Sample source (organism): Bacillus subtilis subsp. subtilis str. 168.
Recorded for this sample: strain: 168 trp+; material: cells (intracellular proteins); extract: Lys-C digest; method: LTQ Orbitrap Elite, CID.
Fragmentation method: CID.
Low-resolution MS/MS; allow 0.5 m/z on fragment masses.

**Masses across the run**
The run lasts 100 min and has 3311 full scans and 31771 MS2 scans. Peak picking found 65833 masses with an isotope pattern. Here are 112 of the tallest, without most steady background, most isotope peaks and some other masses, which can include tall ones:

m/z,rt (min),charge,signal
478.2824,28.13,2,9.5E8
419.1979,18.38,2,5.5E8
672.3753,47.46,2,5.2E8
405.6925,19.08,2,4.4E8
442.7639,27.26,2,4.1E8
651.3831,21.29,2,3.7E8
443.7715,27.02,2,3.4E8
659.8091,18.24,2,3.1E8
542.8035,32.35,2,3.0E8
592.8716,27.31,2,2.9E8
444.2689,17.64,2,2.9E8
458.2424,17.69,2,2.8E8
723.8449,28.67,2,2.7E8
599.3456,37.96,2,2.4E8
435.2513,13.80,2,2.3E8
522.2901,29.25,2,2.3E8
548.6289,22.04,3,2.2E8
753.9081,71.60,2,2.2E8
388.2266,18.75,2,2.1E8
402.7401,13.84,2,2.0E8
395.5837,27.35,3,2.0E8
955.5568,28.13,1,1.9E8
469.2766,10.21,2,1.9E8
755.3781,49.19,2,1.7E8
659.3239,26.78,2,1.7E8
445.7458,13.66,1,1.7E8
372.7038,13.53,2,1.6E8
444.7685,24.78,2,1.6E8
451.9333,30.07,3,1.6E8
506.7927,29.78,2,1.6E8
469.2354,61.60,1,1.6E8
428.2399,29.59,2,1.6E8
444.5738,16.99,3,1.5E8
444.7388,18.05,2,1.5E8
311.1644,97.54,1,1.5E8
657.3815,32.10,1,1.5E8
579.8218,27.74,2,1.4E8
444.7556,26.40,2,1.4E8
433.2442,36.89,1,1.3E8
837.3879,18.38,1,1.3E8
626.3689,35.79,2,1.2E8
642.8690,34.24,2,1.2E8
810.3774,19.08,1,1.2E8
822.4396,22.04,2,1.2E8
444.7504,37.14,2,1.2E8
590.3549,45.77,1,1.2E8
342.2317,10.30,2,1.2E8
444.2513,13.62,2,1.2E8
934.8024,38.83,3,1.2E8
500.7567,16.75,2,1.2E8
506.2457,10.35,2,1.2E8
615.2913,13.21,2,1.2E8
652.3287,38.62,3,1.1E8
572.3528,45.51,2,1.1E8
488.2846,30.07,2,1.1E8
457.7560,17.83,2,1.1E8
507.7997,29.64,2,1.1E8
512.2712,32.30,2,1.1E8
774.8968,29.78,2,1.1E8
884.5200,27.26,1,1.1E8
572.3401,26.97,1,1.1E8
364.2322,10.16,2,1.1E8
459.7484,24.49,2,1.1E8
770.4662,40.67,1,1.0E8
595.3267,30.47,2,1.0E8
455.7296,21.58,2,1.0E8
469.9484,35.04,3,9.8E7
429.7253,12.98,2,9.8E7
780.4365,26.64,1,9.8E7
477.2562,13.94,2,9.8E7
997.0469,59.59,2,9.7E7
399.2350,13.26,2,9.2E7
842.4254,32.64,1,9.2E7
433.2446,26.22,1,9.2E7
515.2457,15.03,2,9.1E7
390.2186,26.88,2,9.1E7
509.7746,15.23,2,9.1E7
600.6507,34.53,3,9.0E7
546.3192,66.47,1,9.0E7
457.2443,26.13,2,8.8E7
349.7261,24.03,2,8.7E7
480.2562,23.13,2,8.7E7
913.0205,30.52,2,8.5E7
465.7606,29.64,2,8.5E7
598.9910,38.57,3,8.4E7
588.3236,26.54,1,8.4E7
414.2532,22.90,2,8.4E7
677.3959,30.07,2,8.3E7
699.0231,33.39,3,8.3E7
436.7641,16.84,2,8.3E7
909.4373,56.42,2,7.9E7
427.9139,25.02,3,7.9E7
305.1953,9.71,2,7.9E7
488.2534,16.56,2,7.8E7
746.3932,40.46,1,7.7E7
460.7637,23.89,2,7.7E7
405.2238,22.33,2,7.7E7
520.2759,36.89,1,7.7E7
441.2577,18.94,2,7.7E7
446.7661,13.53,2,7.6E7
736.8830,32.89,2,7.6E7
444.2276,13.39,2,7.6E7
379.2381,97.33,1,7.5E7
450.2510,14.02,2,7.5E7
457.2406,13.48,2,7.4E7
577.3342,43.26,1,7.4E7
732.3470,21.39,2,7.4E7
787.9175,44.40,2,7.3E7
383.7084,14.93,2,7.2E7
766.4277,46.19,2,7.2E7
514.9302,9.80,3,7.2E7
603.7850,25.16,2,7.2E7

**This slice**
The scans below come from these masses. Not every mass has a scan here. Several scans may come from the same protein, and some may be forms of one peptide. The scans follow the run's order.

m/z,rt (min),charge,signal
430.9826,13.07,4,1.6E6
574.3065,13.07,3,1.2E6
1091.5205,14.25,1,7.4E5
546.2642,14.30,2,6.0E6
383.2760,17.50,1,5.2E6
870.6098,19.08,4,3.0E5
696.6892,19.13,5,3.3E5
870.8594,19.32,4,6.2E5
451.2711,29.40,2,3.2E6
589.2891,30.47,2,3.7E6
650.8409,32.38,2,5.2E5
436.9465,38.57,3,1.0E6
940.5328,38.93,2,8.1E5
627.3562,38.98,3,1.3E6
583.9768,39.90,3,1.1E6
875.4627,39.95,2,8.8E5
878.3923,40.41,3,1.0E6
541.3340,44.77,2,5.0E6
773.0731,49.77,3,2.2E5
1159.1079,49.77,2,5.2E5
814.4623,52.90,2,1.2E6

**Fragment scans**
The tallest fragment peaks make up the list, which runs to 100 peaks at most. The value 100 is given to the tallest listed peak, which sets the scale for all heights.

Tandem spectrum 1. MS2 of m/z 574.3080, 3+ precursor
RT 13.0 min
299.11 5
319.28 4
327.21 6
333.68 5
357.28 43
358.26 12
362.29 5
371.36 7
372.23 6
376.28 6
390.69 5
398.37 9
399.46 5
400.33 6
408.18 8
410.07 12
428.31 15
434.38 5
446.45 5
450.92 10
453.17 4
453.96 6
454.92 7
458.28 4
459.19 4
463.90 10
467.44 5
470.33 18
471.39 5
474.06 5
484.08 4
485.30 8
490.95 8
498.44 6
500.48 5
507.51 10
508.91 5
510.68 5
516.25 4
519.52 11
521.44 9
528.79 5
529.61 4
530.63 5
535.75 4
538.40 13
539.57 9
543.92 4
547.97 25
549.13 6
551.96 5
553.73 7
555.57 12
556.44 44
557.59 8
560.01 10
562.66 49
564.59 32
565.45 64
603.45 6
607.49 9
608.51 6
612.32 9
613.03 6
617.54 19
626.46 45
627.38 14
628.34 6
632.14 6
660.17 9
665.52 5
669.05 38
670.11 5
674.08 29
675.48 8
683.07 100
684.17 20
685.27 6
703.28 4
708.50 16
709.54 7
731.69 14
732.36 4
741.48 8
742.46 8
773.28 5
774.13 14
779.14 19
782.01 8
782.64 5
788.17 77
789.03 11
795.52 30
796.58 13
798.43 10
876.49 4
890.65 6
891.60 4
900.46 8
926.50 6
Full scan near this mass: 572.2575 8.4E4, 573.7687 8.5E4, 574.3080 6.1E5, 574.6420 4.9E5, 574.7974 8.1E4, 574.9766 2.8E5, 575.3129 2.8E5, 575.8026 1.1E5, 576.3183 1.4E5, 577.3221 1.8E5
Candidates, best first:
1. GTGRSPAGGGQSTHLPLK (confident)
Peak labels: y3 (357.28), y4 (470.33), y5 (607.49), y6 (708.50), y7 (795.52), y7 2+ (398.37), y10 2+ (519.52), y11 2+ (547.97), y14 2+ (675.48), y14 3+ (450.92), y16 2+ (782.01), b6 (556.44), b9 (741.48), b10 (798.43), b11 (926.50), b11 2+ (463.90), b12 2+ (507.51), b14 2+ (626.46), b15 2+ (683.07), b16 2+ (731.69), b17 2+ (788.17), b14-H2O 2+ (617.54), b15-H2O 2+ (674.08), b17-H2O 2+ (779.14), y3 iso1 (358.26), y4 iso1 (471.39), b6 iso1 (557.59), y6 iso1 (709.54), y7 iso1 (796.58)

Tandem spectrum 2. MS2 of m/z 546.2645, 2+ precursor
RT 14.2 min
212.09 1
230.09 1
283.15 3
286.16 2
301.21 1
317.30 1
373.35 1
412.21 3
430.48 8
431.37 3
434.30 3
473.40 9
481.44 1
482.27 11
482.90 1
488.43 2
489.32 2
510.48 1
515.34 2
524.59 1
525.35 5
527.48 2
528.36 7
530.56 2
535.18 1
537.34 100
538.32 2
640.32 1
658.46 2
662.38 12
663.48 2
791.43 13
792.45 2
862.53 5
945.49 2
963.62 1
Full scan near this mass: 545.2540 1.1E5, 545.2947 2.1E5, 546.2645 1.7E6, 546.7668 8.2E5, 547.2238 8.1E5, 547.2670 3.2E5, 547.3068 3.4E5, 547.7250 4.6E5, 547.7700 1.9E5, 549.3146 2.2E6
Candidates, best first:
1. GATAEIDSAEK (confident)
Peak labels: y4 (434.30), y6 (662.38), y7 (791.43), y8 (862.53), y9 2+ (482.27), b7 (658.46), y9-H2O 2+ (473.40), b4-H2O (283.15), b5-H2O (412.21), b6-H2O (525.35), p-H2O 2+ (537.34), y6 iso1 (663.48), y7 iso1 (792.45)

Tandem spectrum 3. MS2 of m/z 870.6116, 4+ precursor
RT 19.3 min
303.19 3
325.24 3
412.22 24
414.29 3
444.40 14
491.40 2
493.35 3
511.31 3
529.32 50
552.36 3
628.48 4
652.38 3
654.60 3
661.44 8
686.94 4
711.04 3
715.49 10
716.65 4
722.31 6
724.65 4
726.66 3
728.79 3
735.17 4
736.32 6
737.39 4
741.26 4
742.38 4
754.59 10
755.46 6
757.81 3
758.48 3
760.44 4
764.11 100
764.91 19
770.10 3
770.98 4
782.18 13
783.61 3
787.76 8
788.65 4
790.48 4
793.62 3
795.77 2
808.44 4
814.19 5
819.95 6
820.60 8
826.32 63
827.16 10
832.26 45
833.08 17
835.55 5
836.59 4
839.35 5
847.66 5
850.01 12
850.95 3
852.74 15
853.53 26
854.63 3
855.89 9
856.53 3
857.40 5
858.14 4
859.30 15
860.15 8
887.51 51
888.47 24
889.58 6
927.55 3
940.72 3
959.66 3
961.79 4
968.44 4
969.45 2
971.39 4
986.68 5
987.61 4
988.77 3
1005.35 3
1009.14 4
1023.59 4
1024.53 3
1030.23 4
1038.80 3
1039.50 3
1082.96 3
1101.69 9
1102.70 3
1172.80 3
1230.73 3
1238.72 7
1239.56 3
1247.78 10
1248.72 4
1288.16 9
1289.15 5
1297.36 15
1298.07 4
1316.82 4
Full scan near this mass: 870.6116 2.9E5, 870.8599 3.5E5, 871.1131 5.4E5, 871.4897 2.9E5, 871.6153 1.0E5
Candidates, best first:
1. ESTHDNHSDSSTHEEMDHSGSADVPEGLQESK (confident)
Peak labels: y4 (491.40), y6 (661.44), y7 (790.48), y8 (887.51), y8 2+ (444.40), y9 (986.68), y10 (1101.69), y13 (1316.82), b23 2+ (1247.78), b23 3+ (832.26), b24 2+ (1297.36), b24-H2O 2+ (1288.16), y8 iso1 (888.47), y10 iso1 (1102.70)

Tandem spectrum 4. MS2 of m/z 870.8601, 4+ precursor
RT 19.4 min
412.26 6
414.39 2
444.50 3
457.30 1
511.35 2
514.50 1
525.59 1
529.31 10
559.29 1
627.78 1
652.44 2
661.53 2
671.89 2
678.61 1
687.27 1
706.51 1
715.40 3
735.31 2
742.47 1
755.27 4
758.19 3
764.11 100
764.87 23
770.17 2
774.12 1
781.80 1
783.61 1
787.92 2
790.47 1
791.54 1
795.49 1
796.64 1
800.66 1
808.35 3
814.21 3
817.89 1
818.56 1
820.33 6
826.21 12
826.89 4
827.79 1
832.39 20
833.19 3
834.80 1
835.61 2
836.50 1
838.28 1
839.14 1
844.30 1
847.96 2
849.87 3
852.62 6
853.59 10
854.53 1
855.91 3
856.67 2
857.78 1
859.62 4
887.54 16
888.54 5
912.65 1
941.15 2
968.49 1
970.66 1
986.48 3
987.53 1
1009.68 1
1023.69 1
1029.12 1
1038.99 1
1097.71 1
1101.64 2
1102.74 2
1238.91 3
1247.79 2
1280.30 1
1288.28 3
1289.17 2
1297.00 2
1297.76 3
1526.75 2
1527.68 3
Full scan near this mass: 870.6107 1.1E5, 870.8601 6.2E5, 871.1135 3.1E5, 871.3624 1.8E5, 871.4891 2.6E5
Candidates, best first:
1. ESTHDNHSDSSTHEEMDHSGSADVPEGLQESK isolated at M+1 (fairly confident)
Peak labels: y8 (887.54), y8 2+ (444.50), y9 (986.48), y10 (1101.64), b23 2+ (1247.79), b23 3+ (832.39), b24 2+ (1297.00), b21-H2O 3+ (764.11), b23-H2O 3+ (826.21), y8 iso1 (888.54), y9 iso1 (987.53)

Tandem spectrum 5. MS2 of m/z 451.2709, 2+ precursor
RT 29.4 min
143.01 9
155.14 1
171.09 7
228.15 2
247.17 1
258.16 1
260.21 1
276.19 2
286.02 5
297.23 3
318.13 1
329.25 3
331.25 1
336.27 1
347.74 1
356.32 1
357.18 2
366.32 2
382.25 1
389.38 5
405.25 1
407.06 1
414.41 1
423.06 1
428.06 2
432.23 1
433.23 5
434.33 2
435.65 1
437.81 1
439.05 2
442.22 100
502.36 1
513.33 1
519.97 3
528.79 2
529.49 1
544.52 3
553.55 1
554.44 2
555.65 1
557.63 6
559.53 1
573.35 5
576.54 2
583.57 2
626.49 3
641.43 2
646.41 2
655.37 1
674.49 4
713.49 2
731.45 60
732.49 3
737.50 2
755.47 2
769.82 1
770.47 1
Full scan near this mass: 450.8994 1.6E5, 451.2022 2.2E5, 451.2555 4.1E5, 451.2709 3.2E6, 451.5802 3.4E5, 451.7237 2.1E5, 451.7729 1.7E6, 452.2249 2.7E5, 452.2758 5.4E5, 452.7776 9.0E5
Candidates, best first:
1. GIGTALLEK (confident)
Peak labels: y3 (389.38), y5 (573.35), y6 (674.49), y7 (731.45), b2 (171.09), b3 (228.15), b4 (329.25), b7 (626.49), b8 (755.47), y7-H2O (713.49), a2 (143.01), p-H2O 2+ (442.22), y7 iso1 (732.49)

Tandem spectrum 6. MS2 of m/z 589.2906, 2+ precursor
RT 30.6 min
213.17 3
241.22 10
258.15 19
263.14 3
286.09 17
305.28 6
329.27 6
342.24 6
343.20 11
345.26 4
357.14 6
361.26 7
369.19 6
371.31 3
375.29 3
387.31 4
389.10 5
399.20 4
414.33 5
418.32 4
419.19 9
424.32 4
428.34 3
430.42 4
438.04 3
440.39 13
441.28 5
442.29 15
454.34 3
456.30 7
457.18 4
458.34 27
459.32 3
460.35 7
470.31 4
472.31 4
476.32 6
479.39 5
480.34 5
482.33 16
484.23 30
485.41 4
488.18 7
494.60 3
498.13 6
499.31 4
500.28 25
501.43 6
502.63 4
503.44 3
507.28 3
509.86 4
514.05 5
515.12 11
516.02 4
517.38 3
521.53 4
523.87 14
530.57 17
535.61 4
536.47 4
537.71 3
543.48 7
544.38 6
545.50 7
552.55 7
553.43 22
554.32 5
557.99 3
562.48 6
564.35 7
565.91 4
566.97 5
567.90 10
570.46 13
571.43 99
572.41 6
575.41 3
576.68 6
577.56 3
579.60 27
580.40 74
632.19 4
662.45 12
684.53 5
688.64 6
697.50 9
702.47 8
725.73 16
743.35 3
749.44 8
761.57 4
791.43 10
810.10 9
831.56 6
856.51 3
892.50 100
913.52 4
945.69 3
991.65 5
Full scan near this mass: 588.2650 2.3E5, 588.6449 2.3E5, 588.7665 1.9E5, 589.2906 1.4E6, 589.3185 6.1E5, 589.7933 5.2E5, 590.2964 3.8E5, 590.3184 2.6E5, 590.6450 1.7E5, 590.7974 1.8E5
Candidates, best first:
1. WVTEDELSAK (confident)
Peak labels: y3 (305.28), y4 (418.32), y6 (662.45), y7 (791.43), y8 (892.50), b2 (286.09), b3 (387.31), b3-H2O (369.19), a2 (258.15), p-H2O 2+ (580.40)

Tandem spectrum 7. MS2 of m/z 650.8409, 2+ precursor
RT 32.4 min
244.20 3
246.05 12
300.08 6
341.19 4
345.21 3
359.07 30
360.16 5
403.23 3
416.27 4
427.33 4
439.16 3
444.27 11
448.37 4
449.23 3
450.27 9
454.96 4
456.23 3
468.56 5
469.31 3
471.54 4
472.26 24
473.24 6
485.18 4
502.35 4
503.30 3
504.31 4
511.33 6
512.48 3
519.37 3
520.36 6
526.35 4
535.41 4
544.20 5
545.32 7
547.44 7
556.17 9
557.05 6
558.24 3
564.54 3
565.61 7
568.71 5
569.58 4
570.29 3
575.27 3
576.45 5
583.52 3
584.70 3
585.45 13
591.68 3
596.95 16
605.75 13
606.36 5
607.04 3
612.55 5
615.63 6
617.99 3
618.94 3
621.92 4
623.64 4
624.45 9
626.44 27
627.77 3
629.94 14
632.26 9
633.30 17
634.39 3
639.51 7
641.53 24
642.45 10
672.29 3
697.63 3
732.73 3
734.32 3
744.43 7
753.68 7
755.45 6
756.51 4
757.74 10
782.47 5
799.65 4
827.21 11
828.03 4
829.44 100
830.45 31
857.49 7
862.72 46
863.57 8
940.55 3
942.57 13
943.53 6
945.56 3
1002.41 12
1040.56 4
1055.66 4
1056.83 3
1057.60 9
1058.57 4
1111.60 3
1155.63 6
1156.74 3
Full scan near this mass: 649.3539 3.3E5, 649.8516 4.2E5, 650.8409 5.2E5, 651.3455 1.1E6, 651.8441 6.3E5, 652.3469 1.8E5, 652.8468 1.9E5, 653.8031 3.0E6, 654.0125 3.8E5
Candidates, best first:
1. MNIIPTC[+57.0215]QVPK (confident)
Peak labels: y2 (244.20), y7 (829.44), y8 (942.57), y9 (1055.66), y10 2+ (585.45), b2 (246.05), b3 (359.07), b4 (472.26), b9 (1057.60), b3-H2O (341.19), b9-NH3 (1040.56), a4 (444.27), b3 iso1 (360.16), b4 iso1 (473.24), y8 iso1 (943.53), y9 iso1 (1056.83), b9 iso1 (1058.57)

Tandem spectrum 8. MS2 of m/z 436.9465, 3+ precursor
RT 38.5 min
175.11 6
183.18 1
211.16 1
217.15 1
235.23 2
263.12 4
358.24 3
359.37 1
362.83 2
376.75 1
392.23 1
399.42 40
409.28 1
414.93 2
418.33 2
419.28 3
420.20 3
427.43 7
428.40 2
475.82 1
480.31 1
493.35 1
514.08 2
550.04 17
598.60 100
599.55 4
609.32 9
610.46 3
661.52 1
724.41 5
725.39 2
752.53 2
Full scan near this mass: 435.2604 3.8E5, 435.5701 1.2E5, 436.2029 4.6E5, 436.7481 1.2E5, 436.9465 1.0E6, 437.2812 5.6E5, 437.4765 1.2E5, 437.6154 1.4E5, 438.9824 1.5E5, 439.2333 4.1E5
Candidates, best first:
1. IPIRDELLLVK (confident)
Peak labels: y6 2+ (358.24), y9 2+ (550.04), y10 2+ (598.60), y10 3+ (399.42), b6 (724.41), b7 2+ (419.28), b6 iso1 (725.39)

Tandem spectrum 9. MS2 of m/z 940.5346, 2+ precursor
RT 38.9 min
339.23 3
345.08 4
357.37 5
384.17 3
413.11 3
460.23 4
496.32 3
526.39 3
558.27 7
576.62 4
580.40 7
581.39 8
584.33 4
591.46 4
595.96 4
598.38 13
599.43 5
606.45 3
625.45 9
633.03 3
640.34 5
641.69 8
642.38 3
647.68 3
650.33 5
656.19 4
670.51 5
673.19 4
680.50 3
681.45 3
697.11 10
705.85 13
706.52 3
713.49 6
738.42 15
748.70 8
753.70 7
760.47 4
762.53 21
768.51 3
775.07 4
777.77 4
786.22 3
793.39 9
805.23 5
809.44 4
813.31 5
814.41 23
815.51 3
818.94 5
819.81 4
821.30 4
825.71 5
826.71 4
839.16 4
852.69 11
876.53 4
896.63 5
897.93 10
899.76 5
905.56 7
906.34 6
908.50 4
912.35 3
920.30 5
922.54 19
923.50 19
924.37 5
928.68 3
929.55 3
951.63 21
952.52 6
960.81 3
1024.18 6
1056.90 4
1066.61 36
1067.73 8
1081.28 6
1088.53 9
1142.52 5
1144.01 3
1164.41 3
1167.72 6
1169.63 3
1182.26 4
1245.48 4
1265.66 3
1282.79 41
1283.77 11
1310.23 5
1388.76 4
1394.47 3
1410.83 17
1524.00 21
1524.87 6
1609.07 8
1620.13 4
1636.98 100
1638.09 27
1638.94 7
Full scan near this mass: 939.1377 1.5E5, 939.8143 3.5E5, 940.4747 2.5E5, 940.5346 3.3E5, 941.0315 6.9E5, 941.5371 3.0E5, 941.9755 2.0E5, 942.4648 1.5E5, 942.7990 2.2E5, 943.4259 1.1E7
Candidates, best first:
1. AAVLNRINVDTDQIIPK (confident)
Peak labels: y3 (357.37), y5 (598.38), y6 (713.49), y7 (814.41), y10 (1142.52), b6 (625.45), b7 (738.42), b8 (852.69), b9 (951.63), b10 (1066.61), b11 (1167.72), b12 (1282.79), b13 (1410.83), b13 2+ (705.85), b14 (1524.00), b14 2+ (762.53), b15 (1636.98), y5-H2O (580.40), y5-NH3 (581.39), b12-NH3 (1265.66), y5 iso1 (599.43), y7 iso1 (815.51), b9 iso1 (952.52), b10 iso1 (1067.73), b12 iso1 (1283.77), b14 iso1 (1524.87), b15 iso1 (1638.09)

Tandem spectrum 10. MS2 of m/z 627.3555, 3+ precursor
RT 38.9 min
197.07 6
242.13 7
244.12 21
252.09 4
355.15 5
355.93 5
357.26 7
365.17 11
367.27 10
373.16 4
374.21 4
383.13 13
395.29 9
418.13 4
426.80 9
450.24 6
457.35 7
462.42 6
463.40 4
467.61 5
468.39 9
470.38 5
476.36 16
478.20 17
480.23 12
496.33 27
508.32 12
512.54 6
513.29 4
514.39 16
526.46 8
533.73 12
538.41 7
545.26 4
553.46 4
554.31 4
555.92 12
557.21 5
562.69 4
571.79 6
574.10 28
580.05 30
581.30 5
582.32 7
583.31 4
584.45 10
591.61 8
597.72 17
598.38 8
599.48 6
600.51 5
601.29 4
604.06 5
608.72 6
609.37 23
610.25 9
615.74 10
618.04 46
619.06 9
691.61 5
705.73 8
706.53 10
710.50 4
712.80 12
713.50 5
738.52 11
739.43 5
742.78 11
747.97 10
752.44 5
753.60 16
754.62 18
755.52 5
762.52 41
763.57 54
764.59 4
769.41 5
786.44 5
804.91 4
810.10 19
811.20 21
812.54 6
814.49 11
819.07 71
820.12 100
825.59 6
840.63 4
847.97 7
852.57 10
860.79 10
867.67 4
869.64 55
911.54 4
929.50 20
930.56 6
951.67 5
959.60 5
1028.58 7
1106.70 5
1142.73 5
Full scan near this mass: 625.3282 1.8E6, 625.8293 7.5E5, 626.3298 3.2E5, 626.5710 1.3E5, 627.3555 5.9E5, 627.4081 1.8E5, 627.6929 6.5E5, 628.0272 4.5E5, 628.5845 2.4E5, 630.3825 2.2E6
The same neutral mass as scan 9, at another charge and at about the same time. The peaks in common include scan 9's b7, b8, b9, b14 2+, y5, y6, y7 and y10.
Candidates, best first:
1. AAVLNRINVDTDQIIPK (confident)
Peak labels: y2 (244.12), y4 (470.38), y5 (598.38), y6 (713.50), y7 (814.49), y8 (929.50), y9 (1028.58), y10 (1142.73), y10 2+ (571.79), y12 2+ (706.53), y13 2+ (763.57), y14 2+ (820.12), y15 2+ (869.64), y15 3+ (580.05), b3 (242.13), b4 (355.15), b7 (738.52), b8 (852.57), b8 2+ (426.80), b9 (951.67), b9 2+ (476.36), b10 2+ (533.73), b11 2+ (584.45), b14 2+ (762.52), b15 2+ (819.07), b16 2+ (867.67), b14-H2O 2+ (753.60), b15-H2O 2+ (810.10), b7 iso1 (739.43), y8 iso1 (930.56)

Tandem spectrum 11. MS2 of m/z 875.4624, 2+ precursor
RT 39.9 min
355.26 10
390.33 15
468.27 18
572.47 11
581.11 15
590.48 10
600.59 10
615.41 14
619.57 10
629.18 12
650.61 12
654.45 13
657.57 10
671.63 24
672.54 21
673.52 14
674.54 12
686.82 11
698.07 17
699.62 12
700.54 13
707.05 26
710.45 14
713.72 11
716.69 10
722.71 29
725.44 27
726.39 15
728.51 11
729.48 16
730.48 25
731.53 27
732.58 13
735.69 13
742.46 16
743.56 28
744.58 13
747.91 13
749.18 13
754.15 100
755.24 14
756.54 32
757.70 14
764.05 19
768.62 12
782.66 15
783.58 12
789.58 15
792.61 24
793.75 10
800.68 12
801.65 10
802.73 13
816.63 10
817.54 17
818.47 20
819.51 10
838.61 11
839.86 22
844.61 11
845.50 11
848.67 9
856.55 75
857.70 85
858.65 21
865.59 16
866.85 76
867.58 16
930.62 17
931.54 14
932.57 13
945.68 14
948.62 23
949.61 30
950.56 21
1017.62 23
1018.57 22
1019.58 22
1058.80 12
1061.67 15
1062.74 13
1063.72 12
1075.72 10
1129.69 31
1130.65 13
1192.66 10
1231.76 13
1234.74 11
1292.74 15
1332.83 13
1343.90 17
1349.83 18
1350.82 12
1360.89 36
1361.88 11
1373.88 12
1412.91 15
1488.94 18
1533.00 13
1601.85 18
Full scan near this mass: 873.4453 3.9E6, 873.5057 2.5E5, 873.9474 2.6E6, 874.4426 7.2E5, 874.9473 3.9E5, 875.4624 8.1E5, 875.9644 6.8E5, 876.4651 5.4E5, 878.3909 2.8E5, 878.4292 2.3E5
Candidates, best first:
1. QDITYALRQAAETAAK (confident)
Peak labels: y4 (390.33), y6 (590.48), y8 (789.58), y9 (945.68), y11 (1129.69), y12 (1292.74), y14 2+ (754.15), b11 (1231.76), b12 (1360.89), p-H2O 2+ (866.85), y11 iso1 (1130.65), b12 iso1 (1361.88)

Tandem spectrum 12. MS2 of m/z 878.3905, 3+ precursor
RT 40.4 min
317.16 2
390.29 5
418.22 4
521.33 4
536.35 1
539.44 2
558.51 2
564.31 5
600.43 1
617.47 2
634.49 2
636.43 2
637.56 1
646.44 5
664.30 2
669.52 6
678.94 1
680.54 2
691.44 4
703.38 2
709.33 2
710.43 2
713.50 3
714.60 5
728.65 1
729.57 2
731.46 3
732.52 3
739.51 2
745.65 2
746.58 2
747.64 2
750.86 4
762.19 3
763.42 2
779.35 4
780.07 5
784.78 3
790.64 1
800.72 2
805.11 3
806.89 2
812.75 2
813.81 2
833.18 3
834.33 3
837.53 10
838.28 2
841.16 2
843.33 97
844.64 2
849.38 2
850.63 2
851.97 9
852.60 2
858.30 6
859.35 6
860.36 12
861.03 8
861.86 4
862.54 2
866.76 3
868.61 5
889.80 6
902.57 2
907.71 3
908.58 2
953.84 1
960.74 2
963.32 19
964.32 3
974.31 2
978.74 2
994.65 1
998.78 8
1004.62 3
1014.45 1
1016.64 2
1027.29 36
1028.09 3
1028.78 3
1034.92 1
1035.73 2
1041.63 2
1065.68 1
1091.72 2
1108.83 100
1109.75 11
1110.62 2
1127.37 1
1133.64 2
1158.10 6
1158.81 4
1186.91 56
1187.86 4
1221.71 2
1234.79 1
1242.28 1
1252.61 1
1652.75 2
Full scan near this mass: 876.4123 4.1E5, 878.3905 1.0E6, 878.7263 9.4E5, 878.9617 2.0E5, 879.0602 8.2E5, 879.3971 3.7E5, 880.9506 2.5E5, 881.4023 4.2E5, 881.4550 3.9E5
Candidates, best first:
1. TC[+57.0215]GVYGAFGYGYPYRLEDGGSSEK (confident)
Peak labels: y6 (564.31), y12 2+ (669.52), y13 2+ (750.86), y15 2+ (861.03), y17 2+ (963.32), y18 2+ (998.78), y19 2+ (1027.29), y20 2+ (1108.83), y21 2+ (1158.10), y22 2+ (1186.91), b4 (418.22), b18 2+ (1035.73), y15-H2O 2+ (851.97), b8-H2O (838.28)

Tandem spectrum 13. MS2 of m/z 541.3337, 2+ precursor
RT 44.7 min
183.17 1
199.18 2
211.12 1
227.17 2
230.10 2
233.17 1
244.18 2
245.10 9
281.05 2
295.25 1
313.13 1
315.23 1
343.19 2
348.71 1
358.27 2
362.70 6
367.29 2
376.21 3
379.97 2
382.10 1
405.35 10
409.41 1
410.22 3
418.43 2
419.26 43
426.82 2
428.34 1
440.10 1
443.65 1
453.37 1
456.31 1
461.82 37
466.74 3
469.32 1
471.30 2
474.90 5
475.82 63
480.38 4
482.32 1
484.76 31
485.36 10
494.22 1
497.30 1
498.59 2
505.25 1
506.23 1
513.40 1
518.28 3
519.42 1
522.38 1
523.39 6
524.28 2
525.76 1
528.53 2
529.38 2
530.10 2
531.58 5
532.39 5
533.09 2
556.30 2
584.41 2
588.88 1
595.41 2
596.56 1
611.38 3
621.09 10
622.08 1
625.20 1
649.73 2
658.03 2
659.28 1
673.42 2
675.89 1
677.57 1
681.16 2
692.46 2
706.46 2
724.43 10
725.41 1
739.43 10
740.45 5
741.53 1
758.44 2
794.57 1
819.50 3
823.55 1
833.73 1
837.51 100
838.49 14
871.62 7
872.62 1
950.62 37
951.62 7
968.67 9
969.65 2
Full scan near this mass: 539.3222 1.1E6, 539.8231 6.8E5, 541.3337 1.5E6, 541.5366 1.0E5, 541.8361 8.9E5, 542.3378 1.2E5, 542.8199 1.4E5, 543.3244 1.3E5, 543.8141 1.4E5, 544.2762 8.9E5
Relative to scan 8, this peptide measures about 227.16 Da lighter. Recurring here: that scan's b6 and b7 2+. Shifted by that mass, divided by the ion's charge: scan 8's y10 2+ to 484.76 (y8 2+ here).
Candidates, best first:
1. IPIRDELLL (confident)
Peak labels: y2 (245.10), y3 (358.27), y6 2+ (379.97), y7 (871.62), y8 (968.67), y8 2+ (484.76), b4 (480.38), b6 (724.43), b7 (837.51), b7 2+ (419.26), b8 (950.62), y2-H2O (227.17), b7-H2O (819.50), b8 2+ or y8-H2O 2+ (475.82), p-H2O 2+ (532.39), b6 iso1 (725.41), b7 iso1 (838.49), y7 iso1 (872.62), y8 iso1 (969.65)

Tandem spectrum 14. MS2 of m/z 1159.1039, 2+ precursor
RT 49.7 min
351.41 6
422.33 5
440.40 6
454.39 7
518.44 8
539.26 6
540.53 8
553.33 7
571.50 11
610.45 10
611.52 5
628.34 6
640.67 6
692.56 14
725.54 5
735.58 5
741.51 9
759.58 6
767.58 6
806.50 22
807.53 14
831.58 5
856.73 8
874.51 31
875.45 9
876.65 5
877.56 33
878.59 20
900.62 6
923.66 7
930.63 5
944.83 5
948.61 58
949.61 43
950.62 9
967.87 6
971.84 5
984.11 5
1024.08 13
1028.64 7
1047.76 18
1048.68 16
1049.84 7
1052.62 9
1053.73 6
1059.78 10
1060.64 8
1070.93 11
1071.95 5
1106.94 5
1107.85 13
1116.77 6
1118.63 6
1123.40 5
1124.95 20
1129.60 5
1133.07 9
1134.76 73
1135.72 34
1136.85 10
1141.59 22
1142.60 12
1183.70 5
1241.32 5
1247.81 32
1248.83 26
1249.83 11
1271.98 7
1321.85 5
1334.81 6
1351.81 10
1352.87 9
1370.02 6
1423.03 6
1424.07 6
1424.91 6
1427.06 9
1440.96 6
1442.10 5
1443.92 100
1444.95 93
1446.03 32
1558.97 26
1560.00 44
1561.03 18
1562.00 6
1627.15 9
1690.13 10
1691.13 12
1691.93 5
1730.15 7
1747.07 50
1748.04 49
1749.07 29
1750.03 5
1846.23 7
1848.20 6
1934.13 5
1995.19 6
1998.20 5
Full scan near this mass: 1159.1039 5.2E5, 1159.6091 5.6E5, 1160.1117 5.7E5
Candidates, best first:
1. VTALSVGMDPVLSVAANSSGGVTGK (confident)
Peak labels: y6 (518.44), y8 (692.56), y9 (806.50), y10 (877.56), y11 (948.61), y12 (1047.76), y13 (1134.76), y14 (1247.81), y16 (1443.92), y17 (1558.97), y18 (1690.13), y19 (1747.07), y20 2+ (923.66), b6 (571.50), b8 (759.58), b9 (874.51), b12 (1183.70), b14 (1370.02), b15 (1440.96), y11-H2O (930.63), y13-H2O (1116.77), b5-H2O (454.39), b7-H2O (610.45), b8-H2O (741.51), b11-H2O (1052.62), b14-H2O (1351.81), b15-H2O (1423.03), b22-H2O (1995.19), y9 iso1 (807.53), b9 iso1 (875.45), y10 iso1 (878.59), y11 iso1 (949.61), b11-H2O iso1 (1053.73), y13 iso1 (1135.72), y14 iso1 (1248.83), b14-H2O iso1 (1352.87), b15-H2O iso1 (1424.07), b15 iso1 (1442.10), y16 iso1 (1444.95), y18 iso1 (1691.13), y19 iso1 (1748.04)

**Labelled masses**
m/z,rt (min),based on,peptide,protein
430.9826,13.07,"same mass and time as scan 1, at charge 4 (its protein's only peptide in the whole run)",GTGRSPAGGGQSTHLPLK,secY (rests on one peptide)
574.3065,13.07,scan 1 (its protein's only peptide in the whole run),GTGRSPAGGGQSTHLPLK,secY (rests on one peptide)
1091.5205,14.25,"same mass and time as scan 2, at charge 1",GATAEIDSAEK,ydhK
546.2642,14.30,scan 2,GATAEIDSAEK,ydhK
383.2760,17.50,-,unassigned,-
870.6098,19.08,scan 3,ESTHDNHSDSSTHEEMDHSGSADVPEGLQESK,ydhK
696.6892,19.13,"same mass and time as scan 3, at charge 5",ESTHDNHSDSSTHEEMDHSGSADVPEGLQESK,ydhK
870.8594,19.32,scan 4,ESTHDNHSDSSTHEEMDHSGSADVPEGLQESK isolated at M+1,ydhK
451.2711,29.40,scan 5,GIGTALLEK,yxbD
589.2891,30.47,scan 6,WVTEDELSAK,ydhK
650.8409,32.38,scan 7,MNIIPTC[+57.0215]QVPK,yxbD
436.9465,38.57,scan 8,IPIRDELLLVK,yxbD
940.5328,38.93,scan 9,AAVLNRINVDTDQIIPK,leuD
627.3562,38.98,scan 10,AAVLNRINVDTDQIIPK,leuD
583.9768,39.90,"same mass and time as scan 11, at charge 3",QDITYALRQAAETAAK,Carbohydrate kinase PfkB domain-containing protein (A0A0D1KQN9)
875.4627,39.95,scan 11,QDITYALRQAAETAAK,Carbohydrate kinase PfkB domain-containing protein (A0A0D1KQN9)
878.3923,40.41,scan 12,TC[+57.0215]GVYGAFGYGYPYRLEDGGSSEK,Carbohydrate kinase PfkB domain-containing protein (A0A0D1KQN9)
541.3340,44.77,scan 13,IPIRDELLL,yxbD
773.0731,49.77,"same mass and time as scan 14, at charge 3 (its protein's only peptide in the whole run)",VTALSVGMDPVLSVAANSSGGVTGK,lutP (rests on one peptide)
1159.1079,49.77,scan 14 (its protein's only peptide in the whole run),VTALSVGMDPVLSVAANSSGGVTGK,lutP (rests on one peptide)
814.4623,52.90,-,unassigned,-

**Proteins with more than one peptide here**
- Scans 2, 3, 4 and 6: 3 peptides of Uncharacterized protein YdhK (ydhK, O05503). These scans cover residues 47-78, 164-174 and 196-205 of its 205 residues.
- Scans 5, 7, 8 and 13: 4 peptides of Uncharacterized protein YxbD (yxbD, P46328). These scans cover residues 1-11, 77-85 and 146-156 of its 159 residues.
- Scans 11 and 12: 2 peptides of Carbohydrate kinase PfkB domain-containing protein (SC09_contig4orf00282, A0A0D1KQN9). These scans cover residues 335-374 of its 378 residues.